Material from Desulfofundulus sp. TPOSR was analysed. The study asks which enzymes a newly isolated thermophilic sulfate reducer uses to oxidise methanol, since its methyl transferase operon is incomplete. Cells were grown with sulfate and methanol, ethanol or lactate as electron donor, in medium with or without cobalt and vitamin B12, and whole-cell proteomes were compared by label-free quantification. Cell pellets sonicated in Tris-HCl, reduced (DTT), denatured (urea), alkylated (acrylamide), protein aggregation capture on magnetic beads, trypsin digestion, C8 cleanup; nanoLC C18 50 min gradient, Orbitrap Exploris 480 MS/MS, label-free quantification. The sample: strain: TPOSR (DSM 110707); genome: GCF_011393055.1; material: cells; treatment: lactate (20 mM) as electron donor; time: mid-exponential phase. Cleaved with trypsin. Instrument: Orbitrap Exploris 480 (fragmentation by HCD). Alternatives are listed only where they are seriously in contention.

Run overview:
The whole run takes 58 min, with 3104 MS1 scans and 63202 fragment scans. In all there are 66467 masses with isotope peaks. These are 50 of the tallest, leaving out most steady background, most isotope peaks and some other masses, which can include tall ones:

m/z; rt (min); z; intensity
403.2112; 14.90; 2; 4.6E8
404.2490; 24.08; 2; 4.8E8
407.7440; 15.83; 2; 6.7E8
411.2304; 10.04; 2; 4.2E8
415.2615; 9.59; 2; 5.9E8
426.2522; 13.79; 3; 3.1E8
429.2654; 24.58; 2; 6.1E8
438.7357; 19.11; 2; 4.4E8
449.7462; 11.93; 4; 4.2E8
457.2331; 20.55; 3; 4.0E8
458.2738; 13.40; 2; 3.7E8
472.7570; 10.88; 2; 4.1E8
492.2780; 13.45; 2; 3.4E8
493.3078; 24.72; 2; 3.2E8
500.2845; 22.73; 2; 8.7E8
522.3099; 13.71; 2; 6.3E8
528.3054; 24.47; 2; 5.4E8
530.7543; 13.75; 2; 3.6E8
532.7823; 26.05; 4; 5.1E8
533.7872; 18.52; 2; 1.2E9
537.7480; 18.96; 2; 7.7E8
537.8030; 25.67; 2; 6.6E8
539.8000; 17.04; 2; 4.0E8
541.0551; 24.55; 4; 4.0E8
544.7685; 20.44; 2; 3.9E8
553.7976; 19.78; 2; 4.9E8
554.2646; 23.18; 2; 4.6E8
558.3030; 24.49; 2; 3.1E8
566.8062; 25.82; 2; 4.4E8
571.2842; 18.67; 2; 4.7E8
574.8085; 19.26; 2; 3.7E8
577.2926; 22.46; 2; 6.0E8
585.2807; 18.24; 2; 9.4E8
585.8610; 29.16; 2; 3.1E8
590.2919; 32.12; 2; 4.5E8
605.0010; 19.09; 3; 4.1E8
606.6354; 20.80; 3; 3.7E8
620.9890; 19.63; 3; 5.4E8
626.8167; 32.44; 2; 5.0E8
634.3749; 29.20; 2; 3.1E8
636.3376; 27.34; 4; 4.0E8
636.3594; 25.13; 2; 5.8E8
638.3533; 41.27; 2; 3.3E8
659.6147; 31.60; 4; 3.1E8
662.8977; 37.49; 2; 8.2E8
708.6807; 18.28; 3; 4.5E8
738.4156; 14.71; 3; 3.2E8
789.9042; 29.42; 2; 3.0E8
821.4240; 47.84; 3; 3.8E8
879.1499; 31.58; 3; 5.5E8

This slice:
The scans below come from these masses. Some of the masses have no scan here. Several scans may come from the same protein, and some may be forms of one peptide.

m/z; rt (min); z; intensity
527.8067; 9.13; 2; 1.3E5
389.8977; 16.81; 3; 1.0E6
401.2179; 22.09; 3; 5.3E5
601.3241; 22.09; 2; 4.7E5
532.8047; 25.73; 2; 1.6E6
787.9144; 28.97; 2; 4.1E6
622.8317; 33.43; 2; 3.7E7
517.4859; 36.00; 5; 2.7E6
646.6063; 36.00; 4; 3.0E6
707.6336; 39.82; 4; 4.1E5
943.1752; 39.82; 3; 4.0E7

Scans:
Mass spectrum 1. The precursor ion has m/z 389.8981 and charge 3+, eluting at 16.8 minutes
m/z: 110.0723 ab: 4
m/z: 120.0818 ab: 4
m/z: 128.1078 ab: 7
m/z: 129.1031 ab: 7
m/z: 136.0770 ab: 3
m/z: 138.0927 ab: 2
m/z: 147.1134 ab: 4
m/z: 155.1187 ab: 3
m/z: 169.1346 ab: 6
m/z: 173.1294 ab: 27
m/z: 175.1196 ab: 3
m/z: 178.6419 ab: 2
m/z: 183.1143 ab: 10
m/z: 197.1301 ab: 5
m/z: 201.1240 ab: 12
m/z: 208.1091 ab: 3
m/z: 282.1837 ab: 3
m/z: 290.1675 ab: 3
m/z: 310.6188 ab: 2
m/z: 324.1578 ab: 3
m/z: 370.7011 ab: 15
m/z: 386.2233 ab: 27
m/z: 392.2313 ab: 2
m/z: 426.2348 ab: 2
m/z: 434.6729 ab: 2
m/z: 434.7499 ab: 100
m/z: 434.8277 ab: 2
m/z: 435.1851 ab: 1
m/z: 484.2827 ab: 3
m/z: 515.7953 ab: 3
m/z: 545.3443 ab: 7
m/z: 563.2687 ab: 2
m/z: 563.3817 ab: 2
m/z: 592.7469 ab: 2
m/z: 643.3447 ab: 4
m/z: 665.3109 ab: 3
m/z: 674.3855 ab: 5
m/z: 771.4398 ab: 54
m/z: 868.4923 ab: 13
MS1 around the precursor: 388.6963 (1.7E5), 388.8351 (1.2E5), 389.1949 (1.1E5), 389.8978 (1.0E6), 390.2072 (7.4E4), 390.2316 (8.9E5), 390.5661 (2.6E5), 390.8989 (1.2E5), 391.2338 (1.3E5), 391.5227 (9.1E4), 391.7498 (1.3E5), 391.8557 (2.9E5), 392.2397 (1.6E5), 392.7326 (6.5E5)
Matched peaks:
* 147.1134 = y1 +K
* 545.3443 = y4 +IRE
* 674.3855 = y5 +E
* 771.4398 = y6 +P
* 386.2233 = y6(2+)
* 868.4923 = y7 +P
* 434.7499 = y7(2+)
* 290.1675 = y7(3+)
* 484.2827 = y8(2+) +V
* 201.1240 = b2 +VT
* 129.1031 = y1-H2O
* 426.2348 = y7-NH3(2+)
* 183.1143 = b2-H2O
* 282.1837 = b3-H2O
* 173.1294 = a2
* 169.1346 = int. VP-CO
* 197.1301 = int. VP
* 324.1578 = int. PPE
Proposed sequence: VTVPPEIREK
P(correct): 99%
Protein: Quinolinate synthase (nadA, A0A1M6DZT5, Desulfofundulus thermosubterraneus)

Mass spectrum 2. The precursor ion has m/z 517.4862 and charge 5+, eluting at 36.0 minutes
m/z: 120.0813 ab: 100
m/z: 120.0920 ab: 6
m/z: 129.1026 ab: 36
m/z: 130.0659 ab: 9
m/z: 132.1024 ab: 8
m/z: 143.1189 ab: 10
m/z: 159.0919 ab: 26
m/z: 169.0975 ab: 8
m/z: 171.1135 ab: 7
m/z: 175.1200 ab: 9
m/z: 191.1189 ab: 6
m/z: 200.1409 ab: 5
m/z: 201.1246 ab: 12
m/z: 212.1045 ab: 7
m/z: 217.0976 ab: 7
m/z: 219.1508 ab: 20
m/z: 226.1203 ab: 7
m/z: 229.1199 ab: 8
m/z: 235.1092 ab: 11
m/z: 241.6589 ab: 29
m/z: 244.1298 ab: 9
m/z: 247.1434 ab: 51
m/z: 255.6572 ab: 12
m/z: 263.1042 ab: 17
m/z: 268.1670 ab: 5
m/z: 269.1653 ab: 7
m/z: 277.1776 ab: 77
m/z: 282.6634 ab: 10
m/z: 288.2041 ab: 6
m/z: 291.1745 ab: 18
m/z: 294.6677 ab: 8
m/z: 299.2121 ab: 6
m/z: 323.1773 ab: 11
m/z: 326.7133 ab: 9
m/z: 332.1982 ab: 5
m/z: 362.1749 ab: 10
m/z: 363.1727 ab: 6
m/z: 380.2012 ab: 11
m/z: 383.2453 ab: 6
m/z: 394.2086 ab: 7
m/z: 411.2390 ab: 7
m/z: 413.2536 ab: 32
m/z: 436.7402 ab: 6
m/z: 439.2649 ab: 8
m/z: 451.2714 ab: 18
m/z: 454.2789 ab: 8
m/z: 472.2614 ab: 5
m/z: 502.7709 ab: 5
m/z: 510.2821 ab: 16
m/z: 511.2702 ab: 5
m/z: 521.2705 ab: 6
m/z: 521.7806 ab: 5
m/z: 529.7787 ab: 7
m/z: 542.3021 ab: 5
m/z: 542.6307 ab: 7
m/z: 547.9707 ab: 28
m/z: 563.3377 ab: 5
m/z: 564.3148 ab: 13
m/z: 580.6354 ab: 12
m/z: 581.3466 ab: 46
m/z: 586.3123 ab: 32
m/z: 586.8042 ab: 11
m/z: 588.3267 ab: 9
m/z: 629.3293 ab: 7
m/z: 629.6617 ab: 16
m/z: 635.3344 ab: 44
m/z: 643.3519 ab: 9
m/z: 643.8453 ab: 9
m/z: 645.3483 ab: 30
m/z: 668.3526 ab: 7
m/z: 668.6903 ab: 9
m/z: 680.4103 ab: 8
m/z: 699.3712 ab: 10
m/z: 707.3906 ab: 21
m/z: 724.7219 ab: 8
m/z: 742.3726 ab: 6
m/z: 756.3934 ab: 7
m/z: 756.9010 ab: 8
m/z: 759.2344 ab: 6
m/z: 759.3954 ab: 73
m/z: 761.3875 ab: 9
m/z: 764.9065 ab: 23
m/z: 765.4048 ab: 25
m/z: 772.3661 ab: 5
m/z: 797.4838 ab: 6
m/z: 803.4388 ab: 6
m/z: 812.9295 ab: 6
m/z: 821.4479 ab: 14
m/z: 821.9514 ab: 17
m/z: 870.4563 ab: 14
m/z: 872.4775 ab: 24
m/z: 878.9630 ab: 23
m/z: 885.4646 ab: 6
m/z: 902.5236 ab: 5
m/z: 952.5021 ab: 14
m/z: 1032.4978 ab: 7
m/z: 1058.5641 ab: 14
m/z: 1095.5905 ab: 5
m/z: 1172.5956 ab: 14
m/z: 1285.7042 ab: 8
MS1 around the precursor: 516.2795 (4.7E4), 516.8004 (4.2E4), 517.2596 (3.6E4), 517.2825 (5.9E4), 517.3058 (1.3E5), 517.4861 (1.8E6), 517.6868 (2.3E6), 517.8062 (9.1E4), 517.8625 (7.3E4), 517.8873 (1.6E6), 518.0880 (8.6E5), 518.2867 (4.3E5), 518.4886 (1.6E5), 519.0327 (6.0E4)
Matched peaks:
* 175.1200 = y1 +R
* 288.2041 = y2 +I
* 451.2714 = y3 +Y
* 588.3267 = y4 +H
* 294.6677 = y4(2+)
* 645.3483 = y5 +G
* 323.1773 = y5(2+)
* 759.3954 = y6 +N
* 380.2012 = y6(2+)
* 872.4775 = y7 +L
* 436.7402 = y7(2+)
* 1058.5641 = y8 +W
* 529.7787 = y8(2+)
* 1172.5956 = y9 +N
* 586.8042 = y9(2+)
* 1285.7042 = y10 +L
* 643.3519 = y10(2+)
* 707.3906 = y11(2+) +K
* 764.9065 = y12(2+) +D
* 510.2821 = y12(3+)
* 821.4479 = y13(2+) +L
* 547.9707 = y13(3+)
* 878.9630 = y14(2+) +D
* 586.3123 = y14(3+)
* 952.5021 = y15(2+) +F
* 635.3344 = y15(3+)
* 668.3526 = y16(3+) +V
* 171.1135 = b2 +VA
* 299.2121 = b3 +K
* 413.2536 = b4 +N
* 255.6572 = b5(2+) +P
* 581.3466 = b6 +A
* 291.1745 = b6(2+)
* 680.4103 = b7 +V
* 742.3726 = y6-NH3
* 521.2705 = y8-NH3(2+)
* 756.3934 = y12-NH3(2+)
* 812.9295 = y13-NH3(2+)
* 870.4563 = y14-NH3(2+)
* 247.1434 = b5-NH3(2+)
* 563.3377 = b6-H2O
* 564.3148 = b6-NH3
* 282.6634 = b6-NH3(2+)
* 332.1982 = b7-NH3(2+)
* 143.1189 = a2
* 169.0975 = int. PA
* 200.1409 = int. AK
* 201.1246 = int. DL-CO
* 212.1045 = int. NP
* 229.1199 = int. DL
* 235.1092 = int. FD-CO
* 244.1298 = int. DK
* 263.1042 = int. FD
* 268.1670 = int. PAV
* 362.1749 = int. VFD
* 411.2390 = int. AKNP
* 120.0813 = imm F
* 159.0919 = imm W
* 668.6903 = y16(3+) iso1
* 756.9010 = y12-NH3(2+) iso1
* 765.4048 = y12(2+) iso1
* 821.9514 = y13(2+) iso1
Proposed sequence: VAKNPAVFDLDKLNWLNGHYIR
P(correct): 99%
Protein: Glutamate--tRNA ligase (gltX, A0A1M6G3F8, Desulfofundulus thermosubterraneus)

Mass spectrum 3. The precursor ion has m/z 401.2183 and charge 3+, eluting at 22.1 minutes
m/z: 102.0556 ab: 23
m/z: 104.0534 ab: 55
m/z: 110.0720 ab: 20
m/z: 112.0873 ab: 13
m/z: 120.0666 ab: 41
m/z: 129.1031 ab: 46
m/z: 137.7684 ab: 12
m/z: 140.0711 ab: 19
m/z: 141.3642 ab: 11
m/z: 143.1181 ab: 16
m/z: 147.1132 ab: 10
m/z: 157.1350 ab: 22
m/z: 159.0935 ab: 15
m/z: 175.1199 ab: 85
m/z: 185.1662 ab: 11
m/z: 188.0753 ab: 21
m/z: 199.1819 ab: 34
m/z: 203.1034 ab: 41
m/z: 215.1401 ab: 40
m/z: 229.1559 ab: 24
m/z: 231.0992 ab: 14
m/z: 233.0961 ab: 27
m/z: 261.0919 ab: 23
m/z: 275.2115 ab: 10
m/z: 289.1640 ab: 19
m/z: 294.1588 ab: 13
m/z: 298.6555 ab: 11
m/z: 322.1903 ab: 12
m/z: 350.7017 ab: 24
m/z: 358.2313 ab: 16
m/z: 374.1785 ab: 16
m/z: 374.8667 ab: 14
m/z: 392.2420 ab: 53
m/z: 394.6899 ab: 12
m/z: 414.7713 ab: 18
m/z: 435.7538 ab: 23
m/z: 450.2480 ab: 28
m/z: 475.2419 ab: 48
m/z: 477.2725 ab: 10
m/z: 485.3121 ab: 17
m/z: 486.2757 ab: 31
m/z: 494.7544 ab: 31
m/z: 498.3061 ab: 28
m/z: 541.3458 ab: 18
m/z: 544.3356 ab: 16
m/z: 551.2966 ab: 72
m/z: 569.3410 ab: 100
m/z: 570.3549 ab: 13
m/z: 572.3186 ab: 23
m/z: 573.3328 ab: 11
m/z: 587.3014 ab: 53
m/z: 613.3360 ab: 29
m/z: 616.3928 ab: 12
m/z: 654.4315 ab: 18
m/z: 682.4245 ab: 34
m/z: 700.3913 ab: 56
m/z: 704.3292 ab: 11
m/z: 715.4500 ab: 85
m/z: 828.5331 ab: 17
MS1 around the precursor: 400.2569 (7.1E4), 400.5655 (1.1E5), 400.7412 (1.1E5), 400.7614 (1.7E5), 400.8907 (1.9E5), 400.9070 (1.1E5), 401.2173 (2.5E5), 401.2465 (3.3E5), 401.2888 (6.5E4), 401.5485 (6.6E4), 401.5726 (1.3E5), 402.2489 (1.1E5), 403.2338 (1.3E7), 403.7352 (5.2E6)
Matched peaks:
* 175.1199 = y1 +R
* 322.1903 = y2 +F
* 450.2480 = y3 +Q
* 587.3014 = y4 +H
* 294.1588 = y4(2+)
* 700.3913 = y5 +L
* 350.7017 = y5(2+)
* 435.7538 = y7(2+) +GI
* 486.2757 = y8(2+) +T
* 231.0992 = b2 +TE
* 477.2725 = y8-H2O(2+)
* 203.1034 = a2
* 102.0556 = imm E
* 110.0720 = imm H
* 112.0873 = imm R-NH3
Proposed sequence: TETGILHQFR
P(correct): 99%
Protein: Quinolinate synthase (nadA, A0A1M6DZT5, Desulfofundulus thermosubterraneus)

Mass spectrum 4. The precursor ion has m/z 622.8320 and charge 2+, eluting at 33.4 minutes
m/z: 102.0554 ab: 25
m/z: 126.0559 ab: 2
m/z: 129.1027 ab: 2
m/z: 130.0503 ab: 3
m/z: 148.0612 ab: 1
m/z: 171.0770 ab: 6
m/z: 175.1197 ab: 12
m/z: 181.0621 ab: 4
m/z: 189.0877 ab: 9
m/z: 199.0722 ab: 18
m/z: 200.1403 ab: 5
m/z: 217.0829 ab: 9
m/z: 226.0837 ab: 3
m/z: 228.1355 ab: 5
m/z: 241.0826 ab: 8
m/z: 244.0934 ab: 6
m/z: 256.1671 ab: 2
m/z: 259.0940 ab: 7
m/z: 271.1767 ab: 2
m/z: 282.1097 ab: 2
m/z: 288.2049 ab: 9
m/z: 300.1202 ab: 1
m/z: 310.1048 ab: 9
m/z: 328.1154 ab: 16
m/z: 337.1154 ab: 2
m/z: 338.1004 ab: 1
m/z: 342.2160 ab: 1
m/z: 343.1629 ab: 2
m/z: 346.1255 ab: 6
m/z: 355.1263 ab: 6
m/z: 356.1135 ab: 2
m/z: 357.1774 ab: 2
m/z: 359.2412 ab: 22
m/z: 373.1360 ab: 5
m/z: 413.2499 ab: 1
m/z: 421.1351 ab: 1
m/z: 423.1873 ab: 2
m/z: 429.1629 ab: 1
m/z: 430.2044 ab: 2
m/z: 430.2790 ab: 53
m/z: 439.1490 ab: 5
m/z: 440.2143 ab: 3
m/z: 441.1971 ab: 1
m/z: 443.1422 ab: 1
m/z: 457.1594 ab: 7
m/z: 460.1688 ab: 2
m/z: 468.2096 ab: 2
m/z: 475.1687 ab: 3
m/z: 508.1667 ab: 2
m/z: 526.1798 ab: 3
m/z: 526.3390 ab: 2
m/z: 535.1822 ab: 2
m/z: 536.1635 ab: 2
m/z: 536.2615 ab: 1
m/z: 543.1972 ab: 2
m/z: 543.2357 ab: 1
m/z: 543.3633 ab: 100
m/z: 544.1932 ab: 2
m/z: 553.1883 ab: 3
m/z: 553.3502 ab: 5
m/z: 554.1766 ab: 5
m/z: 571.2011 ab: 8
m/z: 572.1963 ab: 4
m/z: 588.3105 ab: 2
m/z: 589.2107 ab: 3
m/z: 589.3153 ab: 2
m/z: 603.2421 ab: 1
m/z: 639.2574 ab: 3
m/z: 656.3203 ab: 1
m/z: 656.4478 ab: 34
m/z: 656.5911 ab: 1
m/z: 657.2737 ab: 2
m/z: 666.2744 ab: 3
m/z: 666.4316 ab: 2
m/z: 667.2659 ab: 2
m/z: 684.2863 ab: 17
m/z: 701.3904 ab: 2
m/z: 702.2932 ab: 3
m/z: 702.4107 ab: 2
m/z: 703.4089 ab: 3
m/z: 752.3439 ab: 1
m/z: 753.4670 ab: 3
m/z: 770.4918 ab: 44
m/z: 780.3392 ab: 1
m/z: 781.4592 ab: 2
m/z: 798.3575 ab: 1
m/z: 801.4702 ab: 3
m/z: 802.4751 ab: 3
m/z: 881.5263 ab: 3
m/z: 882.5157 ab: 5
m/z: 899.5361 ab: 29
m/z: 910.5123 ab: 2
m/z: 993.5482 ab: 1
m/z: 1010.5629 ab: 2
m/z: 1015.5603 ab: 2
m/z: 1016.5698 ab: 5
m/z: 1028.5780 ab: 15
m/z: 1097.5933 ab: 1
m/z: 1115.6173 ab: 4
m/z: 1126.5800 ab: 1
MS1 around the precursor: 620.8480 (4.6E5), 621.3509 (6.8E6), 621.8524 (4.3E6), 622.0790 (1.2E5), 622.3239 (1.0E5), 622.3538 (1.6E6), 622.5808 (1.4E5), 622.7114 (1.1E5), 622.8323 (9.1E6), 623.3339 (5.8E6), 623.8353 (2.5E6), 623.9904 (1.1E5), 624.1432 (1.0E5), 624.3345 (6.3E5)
Matched peaks: none made
Proposed sequence: no confident match

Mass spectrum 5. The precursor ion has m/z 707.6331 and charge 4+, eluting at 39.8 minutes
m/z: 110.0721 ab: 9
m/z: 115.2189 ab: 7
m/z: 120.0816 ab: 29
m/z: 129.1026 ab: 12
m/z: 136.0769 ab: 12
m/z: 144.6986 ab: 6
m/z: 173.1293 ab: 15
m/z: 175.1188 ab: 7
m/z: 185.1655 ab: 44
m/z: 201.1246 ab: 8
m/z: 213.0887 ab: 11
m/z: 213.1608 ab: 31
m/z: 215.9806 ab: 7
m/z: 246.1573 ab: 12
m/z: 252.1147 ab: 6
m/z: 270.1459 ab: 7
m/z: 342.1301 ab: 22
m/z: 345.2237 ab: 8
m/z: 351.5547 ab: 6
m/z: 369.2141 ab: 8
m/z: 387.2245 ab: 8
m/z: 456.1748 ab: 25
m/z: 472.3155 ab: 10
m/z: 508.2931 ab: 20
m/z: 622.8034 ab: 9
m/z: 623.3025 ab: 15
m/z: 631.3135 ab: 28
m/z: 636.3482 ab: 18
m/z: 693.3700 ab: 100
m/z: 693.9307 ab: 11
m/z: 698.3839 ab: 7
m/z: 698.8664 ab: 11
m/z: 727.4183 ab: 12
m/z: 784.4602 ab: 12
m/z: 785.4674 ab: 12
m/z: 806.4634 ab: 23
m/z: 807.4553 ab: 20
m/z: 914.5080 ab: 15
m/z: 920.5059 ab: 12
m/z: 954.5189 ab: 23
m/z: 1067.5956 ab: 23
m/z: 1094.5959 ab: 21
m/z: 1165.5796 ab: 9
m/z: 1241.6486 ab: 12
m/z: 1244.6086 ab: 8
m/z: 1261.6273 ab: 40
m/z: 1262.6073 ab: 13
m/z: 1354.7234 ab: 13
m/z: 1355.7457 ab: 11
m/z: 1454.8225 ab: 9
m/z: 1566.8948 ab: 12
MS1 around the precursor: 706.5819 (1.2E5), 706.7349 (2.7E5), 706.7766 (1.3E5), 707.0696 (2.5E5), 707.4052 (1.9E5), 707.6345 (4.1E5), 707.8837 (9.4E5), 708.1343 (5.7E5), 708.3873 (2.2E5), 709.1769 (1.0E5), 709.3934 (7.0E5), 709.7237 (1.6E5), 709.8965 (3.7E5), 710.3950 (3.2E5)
Matched peaks:
* 175.1188 = y1 +R
* 246.1573 = y2 +A
* 345.2237 = y3 +V
* 508.2931 = y4 +Y
* 636.3482 = y5 +Q
* 693.3700 = y6 +G
* 806.4634 = y7 +L
* 920.5059 = y8 +N
* 1261.6273 = y11 +PDE
* 631.3135 = y11(2+)
* 213.1608 = b2 +IV
* 387.2245 = b4 +SS
* 1094.5959 = b10
* 727.4183 = b13(2+) +VLF
* 1566.8948 = b14 +I
* 954.5189 = b17(2+) +PDE
* 1244.6086 = y11-NH3
* 622.8034 = y11-NH3(2+)
* 369.2141 = b4-H2O
* 185.1655 = a2
* 173.1293 = int. SL-CO
* 201.1246 = int. SL
* 213.0887 = int. PD
* 342.1301 = int. PED
* 456.1748 = int. PDEN
* 120.0816 = imm F
* 136.0769 = imm Y
Proposed sequence: IVSSLPEDRPVLFIPDENLGQYVAR
P(correct): 99%
Protein: Quinolinate synthase (nadA, A0A1M6DZT5, Desulfofundulus thermosubterraneus)

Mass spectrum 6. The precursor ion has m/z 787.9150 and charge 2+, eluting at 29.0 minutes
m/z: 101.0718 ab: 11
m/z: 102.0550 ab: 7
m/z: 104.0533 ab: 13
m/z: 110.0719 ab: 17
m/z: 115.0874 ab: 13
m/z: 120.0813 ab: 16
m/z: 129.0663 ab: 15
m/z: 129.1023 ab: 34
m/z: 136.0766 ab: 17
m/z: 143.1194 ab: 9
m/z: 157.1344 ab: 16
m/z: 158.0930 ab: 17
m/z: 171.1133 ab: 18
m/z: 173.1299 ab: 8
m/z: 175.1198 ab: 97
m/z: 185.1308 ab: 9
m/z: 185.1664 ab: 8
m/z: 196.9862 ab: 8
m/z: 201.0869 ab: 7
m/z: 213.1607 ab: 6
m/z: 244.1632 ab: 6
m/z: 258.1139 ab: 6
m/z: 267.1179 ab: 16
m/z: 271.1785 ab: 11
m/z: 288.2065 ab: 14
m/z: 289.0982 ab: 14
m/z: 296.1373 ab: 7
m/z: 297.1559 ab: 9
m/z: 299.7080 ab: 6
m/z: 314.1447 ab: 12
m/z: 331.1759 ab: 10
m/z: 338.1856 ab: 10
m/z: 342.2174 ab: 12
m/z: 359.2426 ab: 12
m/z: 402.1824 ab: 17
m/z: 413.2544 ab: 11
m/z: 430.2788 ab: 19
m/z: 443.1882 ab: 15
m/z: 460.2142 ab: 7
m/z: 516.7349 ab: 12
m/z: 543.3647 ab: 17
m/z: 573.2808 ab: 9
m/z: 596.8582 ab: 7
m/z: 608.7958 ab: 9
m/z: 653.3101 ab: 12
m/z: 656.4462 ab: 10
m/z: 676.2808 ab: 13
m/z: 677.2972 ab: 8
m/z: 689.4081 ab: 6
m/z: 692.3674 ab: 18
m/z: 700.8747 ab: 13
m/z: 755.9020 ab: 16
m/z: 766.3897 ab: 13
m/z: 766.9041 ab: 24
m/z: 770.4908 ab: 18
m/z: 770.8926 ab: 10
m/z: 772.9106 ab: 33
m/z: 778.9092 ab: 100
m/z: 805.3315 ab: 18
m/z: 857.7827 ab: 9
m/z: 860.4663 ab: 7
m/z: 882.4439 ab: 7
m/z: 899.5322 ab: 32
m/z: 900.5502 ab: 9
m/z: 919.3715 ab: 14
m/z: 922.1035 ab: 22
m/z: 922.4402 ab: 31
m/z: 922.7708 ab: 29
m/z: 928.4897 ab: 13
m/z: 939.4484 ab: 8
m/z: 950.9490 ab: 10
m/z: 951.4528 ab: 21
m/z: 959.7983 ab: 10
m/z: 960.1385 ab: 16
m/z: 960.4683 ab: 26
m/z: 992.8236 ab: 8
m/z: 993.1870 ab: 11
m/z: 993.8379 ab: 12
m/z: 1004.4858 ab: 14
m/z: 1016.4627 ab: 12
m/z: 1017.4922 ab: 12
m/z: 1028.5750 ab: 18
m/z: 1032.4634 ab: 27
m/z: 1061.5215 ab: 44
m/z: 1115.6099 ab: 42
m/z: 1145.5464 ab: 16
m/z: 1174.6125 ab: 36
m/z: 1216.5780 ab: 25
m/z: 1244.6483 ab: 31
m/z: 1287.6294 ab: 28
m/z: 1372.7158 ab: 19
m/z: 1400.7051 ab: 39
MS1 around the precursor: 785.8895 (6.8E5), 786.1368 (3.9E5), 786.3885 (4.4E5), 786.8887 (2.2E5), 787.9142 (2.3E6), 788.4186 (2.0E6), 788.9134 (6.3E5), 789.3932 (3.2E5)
Matched peaks: none made
Proposed sequence: no peptide assigned

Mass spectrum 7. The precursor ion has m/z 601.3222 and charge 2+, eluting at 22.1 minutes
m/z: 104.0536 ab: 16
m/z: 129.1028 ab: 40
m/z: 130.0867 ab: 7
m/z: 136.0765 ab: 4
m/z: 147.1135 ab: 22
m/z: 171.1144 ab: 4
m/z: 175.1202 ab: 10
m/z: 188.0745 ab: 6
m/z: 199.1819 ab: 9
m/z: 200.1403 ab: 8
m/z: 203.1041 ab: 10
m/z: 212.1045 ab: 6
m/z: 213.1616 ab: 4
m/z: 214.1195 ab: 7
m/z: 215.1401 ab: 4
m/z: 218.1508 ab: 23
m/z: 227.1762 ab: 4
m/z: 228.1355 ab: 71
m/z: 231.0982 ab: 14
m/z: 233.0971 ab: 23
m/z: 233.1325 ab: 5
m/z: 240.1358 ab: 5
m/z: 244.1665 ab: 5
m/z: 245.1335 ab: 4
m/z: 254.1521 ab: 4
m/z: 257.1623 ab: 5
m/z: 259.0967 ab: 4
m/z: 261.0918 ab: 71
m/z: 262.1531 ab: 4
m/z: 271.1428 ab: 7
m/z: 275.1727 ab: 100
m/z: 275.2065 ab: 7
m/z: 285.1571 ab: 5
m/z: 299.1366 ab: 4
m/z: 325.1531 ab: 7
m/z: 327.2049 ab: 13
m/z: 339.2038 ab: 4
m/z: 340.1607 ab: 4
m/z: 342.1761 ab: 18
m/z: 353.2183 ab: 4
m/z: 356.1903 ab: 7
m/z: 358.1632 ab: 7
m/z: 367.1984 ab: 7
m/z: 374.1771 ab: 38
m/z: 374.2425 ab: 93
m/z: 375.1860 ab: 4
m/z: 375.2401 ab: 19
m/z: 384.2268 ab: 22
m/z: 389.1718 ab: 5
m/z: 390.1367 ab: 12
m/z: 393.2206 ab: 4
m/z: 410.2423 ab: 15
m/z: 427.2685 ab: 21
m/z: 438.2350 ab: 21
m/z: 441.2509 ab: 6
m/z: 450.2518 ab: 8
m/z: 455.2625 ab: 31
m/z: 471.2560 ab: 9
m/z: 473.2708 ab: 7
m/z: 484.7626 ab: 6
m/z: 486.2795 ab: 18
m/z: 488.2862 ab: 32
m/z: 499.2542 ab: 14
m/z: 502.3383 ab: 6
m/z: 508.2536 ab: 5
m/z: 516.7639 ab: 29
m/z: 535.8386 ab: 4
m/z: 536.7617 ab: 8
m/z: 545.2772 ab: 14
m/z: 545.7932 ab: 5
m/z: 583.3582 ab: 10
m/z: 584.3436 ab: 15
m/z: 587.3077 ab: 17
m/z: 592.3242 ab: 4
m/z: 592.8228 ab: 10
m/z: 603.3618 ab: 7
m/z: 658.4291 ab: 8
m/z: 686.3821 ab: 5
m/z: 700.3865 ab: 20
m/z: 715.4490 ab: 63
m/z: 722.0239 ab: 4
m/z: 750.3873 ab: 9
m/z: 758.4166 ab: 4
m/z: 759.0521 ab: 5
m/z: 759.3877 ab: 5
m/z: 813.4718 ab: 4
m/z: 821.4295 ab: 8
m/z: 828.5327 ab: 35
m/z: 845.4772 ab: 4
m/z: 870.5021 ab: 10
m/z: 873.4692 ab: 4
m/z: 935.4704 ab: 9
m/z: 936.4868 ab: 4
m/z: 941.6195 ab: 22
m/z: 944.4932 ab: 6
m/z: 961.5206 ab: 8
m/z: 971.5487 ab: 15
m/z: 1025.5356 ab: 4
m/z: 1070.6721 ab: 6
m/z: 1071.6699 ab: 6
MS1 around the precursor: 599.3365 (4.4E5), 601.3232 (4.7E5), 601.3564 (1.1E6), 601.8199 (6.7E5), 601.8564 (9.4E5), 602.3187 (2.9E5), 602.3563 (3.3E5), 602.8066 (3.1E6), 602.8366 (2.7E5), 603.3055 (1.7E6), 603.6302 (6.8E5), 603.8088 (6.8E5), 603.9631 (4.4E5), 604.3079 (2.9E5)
Same neutral mass as scan 3, in a different charge state and at about the same time. Recurring here: that scan's b2, y1, y3, y4, y5 and y8(2+).
Matched peaks:
* 175.1202 = y1 +R
* 450.2518 = y3 +QF
* 587.3077 = y4 +H
* 700.3865 = y5 +L
* 813.4718 = y6 +I
* 870.5021 = y7 +G
* 971.5487 = y8 +T
* 486.2795 = y8(2+)
* 231.0982 = b2 +TE
* 389.1718 = b4 +TG
* 203.1041 = a2
* 592.3242 = precursor-H2O(2+)
Proposed sequence: TETGILHQFR
P(correct): 90%
Protein: Quinolinate synthase (nadA, A0A1M6DZT5, Desulfofundulus thermosubterraneus)

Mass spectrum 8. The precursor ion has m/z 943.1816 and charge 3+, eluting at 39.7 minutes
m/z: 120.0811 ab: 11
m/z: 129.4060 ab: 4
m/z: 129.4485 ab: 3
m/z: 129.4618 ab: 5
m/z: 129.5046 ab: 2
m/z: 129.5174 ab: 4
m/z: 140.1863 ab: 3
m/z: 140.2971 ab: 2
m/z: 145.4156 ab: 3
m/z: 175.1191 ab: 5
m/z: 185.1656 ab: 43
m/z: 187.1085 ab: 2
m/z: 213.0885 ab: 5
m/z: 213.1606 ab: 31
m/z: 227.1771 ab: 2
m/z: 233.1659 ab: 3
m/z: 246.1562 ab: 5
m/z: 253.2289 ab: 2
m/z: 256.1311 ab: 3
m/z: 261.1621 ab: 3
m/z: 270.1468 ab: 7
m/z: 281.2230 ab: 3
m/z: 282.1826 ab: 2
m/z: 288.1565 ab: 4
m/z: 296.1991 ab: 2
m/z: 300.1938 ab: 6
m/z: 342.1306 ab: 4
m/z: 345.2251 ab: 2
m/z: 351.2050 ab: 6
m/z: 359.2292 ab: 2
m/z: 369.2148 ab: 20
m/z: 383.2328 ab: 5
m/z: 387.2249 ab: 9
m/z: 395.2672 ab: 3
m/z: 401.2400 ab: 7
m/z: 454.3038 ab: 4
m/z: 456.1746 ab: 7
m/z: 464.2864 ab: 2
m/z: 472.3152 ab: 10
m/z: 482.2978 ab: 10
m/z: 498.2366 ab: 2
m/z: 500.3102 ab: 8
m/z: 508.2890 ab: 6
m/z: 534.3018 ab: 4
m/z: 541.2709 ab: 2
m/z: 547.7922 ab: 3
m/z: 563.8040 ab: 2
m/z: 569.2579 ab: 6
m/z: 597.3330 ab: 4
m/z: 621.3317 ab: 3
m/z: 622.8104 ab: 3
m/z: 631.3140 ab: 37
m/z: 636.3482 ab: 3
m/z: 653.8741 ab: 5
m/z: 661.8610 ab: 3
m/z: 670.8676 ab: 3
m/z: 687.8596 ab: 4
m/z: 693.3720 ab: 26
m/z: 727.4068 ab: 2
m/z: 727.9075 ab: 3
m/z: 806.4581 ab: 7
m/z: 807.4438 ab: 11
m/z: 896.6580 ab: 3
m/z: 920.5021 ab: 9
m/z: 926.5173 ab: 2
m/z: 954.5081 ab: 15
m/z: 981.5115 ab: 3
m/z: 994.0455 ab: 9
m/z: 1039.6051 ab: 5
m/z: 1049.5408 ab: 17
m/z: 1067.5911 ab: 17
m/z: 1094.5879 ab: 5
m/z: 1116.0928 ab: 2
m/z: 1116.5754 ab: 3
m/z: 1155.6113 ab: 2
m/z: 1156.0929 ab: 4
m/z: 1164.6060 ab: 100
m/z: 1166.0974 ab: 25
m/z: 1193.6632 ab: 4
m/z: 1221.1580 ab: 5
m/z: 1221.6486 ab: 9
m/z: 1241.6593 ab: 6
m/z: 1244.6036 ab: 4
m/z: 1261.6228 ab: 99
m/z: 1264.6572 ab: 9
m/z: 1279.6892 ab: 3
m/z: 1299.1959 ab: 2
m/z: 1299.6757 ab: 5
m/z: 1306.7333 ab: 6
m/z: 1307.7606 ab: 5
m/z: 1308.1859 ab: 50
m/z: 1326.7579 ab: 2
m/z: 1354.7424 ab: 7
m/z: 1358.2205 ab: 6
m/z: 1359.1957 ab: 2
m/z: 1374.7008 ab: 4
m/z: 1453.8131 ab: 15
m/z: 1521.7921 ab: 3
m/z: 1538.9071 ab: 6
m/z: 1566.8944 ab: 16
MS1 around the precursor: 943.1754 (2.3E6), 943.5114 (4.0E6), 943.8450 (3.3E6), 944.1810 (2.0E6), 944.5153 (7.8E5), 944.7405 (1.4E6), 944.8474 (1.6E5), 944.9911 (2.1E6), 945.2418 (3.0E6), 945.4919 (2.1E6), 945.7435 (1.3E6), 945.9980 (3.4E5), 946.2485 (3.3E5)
The same neutral mass as scan 5, in a different charge state and at about the same time. Recurring here: scan 5's y3, y4, y5, y6, y7, y8, y11 and y11(2+).
Matched peaks:
* 175.1191 = y1 +R
* 246.1562 = y2 +A
* 345.2251 = y3 +V
* 508.2890 = y4 +Y
* 636.3482 = y5 +Q
* 693.3720 = y6 +G
* 806.4581 = y7 +L
* 920.5021 = y8 +N
* 1049.5408 = y9 +E
* 1261.6228 = y11 +PD
* 631.3140 = y11(2+)
* 1374.7008 = y12 +I
* 687.8596 = y12(2+)
* 1521.7921 = y13 +F
* 994.0455 = y17(2+)
* 1116.0928 = y19(2+) +ED
* 1164.6060 = y20(2+) +P
* 1221.1580 = y21(2+) +L
* 1264.6572 = y22(2+) +S
* 1308.1859 = y23(2+) +S
* 213.1606 = b2 +IV
* 300.1938 = b3 +S
* 387.2249 = b4 +S
* 500.3102 = b5 +L
* 1094.5879 = b10
* 547.7922 = b10(2+)
* 1193.6632 = b11 +V
* 597.3330 = b11(2+)
* 1306.7333 = b12 +L
* 653.8741 = b12(2+)
* 1453.8131 = b13 +F
* 727.4068 = b13(2+)
* 1566.8944 = b14 +I
* 954.5081 = b17(2+) +PDE
* 1244.6036 = y11-NH3
* 622.8104 = y11-NH3(2+)
* 1155.6113 = y20-H2O(2+)
* 1156.0929 = y20-NH3(2+)
* 1299.1959 = y23-H2O(2+)
* 1299.6757 = y23-NH3(2+)
* 282.1826 = b3-H2O
* 369.2148 = b4-H2O
* 482.2978 = b5-H2O
* 185.1656 = a2
* 359.2292 = a4
* 472.3152 = a5
* 1538.9071 = a14
* 187.1085 = int. VS
* 213.0885 = int. PD
* 233.1659 = int. LF-CO
* 261.1621 = int. LF
* 270.1468 = int. SSL-H2O
* 288.1565 = int. SSL
* 342.1306 = int. PED
* 456.1746 = int. PDEN
* 569.2579 = int. PDENL
* 120.0811 = imm F
* 727.9075 = b13(2+) iso1
Proposed sequence: IVSSLPEDRPVLFIPDENLGQYVAR
P(correct): 90%
Protein: Quinolinate synthase (nadA, A0A1M6DZT5, Desulfofundulus thermosubterraneus)

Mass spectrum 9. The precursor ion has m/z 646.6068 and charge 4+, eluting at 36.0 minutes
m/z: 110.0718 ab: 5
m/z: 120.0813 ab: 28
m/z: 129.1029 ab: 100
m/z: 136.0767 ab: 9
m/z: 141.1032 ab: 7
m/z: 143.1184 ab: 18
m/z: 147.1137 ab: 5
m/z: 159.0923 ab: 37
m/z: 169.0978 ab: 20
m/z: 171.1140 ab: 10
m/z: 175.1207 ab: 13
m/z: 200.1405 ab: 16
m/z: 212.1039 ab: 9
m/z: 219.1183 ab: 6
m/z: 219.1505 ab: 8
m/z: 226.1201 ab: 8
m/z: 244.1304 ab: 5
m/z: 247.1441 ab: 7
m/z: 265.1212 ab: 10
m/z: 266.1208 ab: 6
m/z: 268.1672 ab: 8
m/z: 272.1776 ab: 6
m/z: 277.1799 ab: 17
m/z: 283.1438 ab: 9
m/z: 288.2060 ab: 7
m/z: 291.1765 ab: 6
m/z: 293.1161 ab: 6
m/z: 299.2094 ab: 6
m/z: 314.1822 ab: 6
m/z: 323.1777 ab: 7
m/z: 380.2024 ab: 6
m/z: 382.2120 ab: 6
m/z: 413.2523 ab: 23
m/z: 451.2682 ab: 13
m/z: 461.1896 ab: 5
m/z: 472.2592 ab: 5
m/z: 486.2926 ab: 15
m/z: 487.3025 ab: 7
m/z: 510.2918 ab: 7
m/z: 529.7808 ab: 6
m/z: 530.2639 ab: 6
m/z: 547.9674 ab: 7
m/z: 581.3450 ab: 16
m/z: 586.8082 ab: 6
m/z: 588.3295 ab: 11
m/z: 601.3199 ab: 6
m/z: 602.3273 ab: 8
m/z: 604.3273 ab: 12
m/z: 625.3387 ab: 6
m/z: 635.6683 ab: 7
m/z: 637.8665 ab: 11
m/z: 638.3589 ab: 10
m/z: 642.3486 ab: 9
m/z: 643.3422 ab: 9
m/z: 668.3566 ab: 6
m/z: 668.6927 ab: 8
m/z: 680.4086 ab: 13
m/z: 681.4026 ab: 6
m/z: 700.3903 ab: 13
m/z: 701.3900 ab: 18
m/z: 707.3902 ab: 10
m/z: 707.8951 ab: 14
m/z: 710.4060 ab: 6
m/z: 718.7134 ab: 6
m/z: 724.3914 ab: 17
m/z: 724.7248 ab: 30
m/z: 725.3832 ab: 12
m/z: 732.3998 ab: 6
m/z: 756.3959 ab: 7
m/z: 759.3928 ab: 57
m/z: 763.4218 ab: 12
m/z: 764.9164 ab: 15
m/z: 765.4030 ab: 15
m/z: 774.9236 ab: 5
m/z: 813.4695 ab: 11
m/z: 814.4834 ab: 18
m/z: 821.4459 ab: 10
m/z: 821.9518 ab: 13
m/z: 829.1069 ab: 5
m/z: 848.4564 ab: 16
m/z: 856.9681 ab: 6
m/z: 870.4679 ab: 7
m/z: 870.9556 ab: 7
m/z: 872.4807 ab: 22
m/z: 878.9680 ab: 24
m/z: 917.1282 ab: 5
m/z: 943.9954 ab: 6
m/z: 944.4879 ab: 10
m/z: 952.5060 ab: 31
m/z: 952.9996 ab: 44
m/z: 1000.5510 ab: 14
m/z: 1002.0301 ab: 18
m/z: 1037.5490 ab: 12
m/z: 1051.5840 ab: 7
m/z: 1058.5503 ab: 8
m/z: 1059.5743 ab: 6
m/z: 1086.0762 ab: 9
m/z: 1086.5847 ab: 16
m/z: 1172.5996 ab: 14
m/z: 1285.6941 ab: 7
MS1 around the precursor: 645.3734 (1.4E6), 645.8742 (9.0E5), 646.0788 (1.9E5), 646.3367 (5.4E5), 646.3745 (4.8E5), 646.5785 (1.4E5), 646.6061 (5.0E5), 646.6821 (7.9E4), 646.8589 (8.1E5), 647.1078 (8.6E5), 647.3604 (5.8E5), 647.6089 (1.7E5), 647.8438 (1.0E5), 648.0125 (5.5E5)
The same neutral mass as scan 2, at another charge and at about the same time. The peaks in common include scan 2's y10(2+), y11(2+), y12(2+), y13(2+), y13(3+), y14(2+), y15(2+) and y16(3+).
Matched peaks:
* 175.1207 = y1 +R
* 288.2060 = y2 +I
* 451.2682 = y3 +Y
* 588.3295 = y4 +H
* 323.1777 = y5(2+) +G
* 759.3928 = y6 +N
* 380.2024 = y6(2+)
* 872.4807 = y7 +L
* 1058.5503 = y8 +W
* 529.7808 = y8(2+)
* 1172.5996 = y9 +N
* 586.8082 = y9(2+)
* 1285.6941 = y10 +L
* 643.3422 = y10(2+)
* 707.3902 = y11(2+) +K
* 764.9164 = y12(2+) +D
* 821.4459 = y13(2+) +L
* 547.9674 = y13(3+)
* 878.9680 = y14(2+) +D
* 952.5060 = y15(2+) +F
* 1002.0301 = y16(2+) +V
* 668.3566 = y16(3+)
* 1037.5490 = y17(2+) +A
* 1086.0762 = y18(2+) +P
* 724.3914 = y18(3+)
* 171.1140 = b2 +VA
* 299.2094 = b3 +K
* 413.2523 = b4 +N
* 581.3450 = b6 +PA
* 291.1765 = b6(2+)
* 680.4086 = b7 +V
* 763.4218 = b14(2+)
* 756.3959 = y12-NH3(2+)
* 943.9954 = y15-NH3(2+)
* 141.1032 = b3-H2O(2+)
* 247.1441 = b5-NH3(2+)
* 143.1184 = a2
* 642.3486 = precursor-NH3(4+)
* 169.0978 = int. PA
* 200.1405 = int. AK
* 212.1039 = int. NP
* 244.1304 = int. DK
* 268.1672 = int. PAV
* 283.1438 = int. NPA
* 314.1822 = int. AKN
* 382.2120 = int. NPAV
* 530.2639 = int. PAVFD
* 110.0718 = imm H
* 120.0813 = imm F
* 136.0767 = imm Y
* 159.0923 = imm W
* 668.6927 = y16(3+) iso1
* 707.8951 = y11(2+) iso1
* 724.7248 = y18(3+) iso1
* 821.9518 = y13(2+) iso1
* 952.9996 = y15(2+) iso1
* 1086.5847 = y18(2+) iso1
Proposed sequence: VAKNPAVFDLDKLNWLNGHYIR
P(correct): 99%
Protein: Glutamate--tRNA ligase (gltX, A0A1M6G3F8, Desulfofundulus thermosubterraneus)

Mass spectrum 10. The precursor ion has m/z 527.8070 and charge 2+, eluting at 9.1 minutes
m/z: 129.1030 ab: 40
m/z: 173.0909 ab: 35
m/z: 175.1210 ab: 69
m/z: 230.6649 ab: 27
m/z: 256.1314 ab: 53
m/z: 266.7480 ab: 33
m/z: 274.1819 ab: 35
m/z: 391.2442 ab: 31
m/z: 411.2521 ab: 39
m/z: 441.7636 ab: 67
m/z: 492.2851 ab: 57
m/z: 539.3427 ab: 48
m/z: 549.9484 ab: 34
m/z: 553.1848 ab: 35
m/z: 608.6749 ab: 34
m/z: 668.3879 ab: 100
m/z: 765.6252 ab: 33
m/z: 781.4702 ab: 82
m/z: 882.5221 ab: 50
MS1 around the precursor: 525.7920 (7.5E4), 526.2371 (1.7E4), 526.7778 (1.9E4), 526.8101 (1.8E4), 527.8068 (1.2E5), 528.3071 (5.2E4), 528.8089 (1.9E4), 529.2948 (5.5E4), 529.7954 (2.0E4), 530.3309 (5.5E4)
Matched peaks:
* 175.1210 = y1 +R
* 411.2521 = y3 +VH
* 539.3427 = y4 +K
* 668.3879 = y5 +E
* 781.4702 = y6 +L
* 391.2442 = y6(2+)
* 882.5221 = y7 +T
* 441.7636 = y7(2+)
* 492.2851 = y8(2+) +T
* 173.0909 = b2 +AT
* 256.1314 = b3-H2O
Proposed sequence: ATTLEKVHR
P(correct): 99%
Protein: Quinolinate synthase (nadA, A0A1M6DZT5, Desulfofundulus thermosubterraneus)

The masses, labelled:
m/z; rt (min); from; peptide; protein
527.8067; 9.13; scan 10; ATTLEKVHR; nadA
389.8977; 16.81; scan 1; VTVPPEIREK; nadA
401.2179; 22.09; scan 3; TETGILHQFR; nadA
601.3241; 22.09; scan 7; TETGILHQFR; nadA
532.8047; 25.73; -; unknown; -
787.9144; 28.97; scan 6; unknown; -
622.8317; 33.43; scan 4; unknown; -
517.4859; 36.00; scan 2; VAKNPAVFDLDKLNWLNGHYIR; gltX
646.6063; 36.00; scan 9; VAKNPAVFDLDKLNWLNGHYIR; gltX
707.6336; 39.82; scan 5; IVSSLPEDRPVLFIPDENLGQYVAR; nadA
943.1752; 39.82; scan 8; IVSSLPEDRPVLFIPDENLGQYVAR; nadA

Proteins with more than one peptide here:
- Scans 1, 3, 5, 7, 8 and 10: 4 peptides of Quinolinate synthase (nadA, A0A1M6DZT5, Desulfofundulus thermosubterraneus). These scans cover residues 139-163, 238-247, 269-277 and 286-295 of its 307 residues.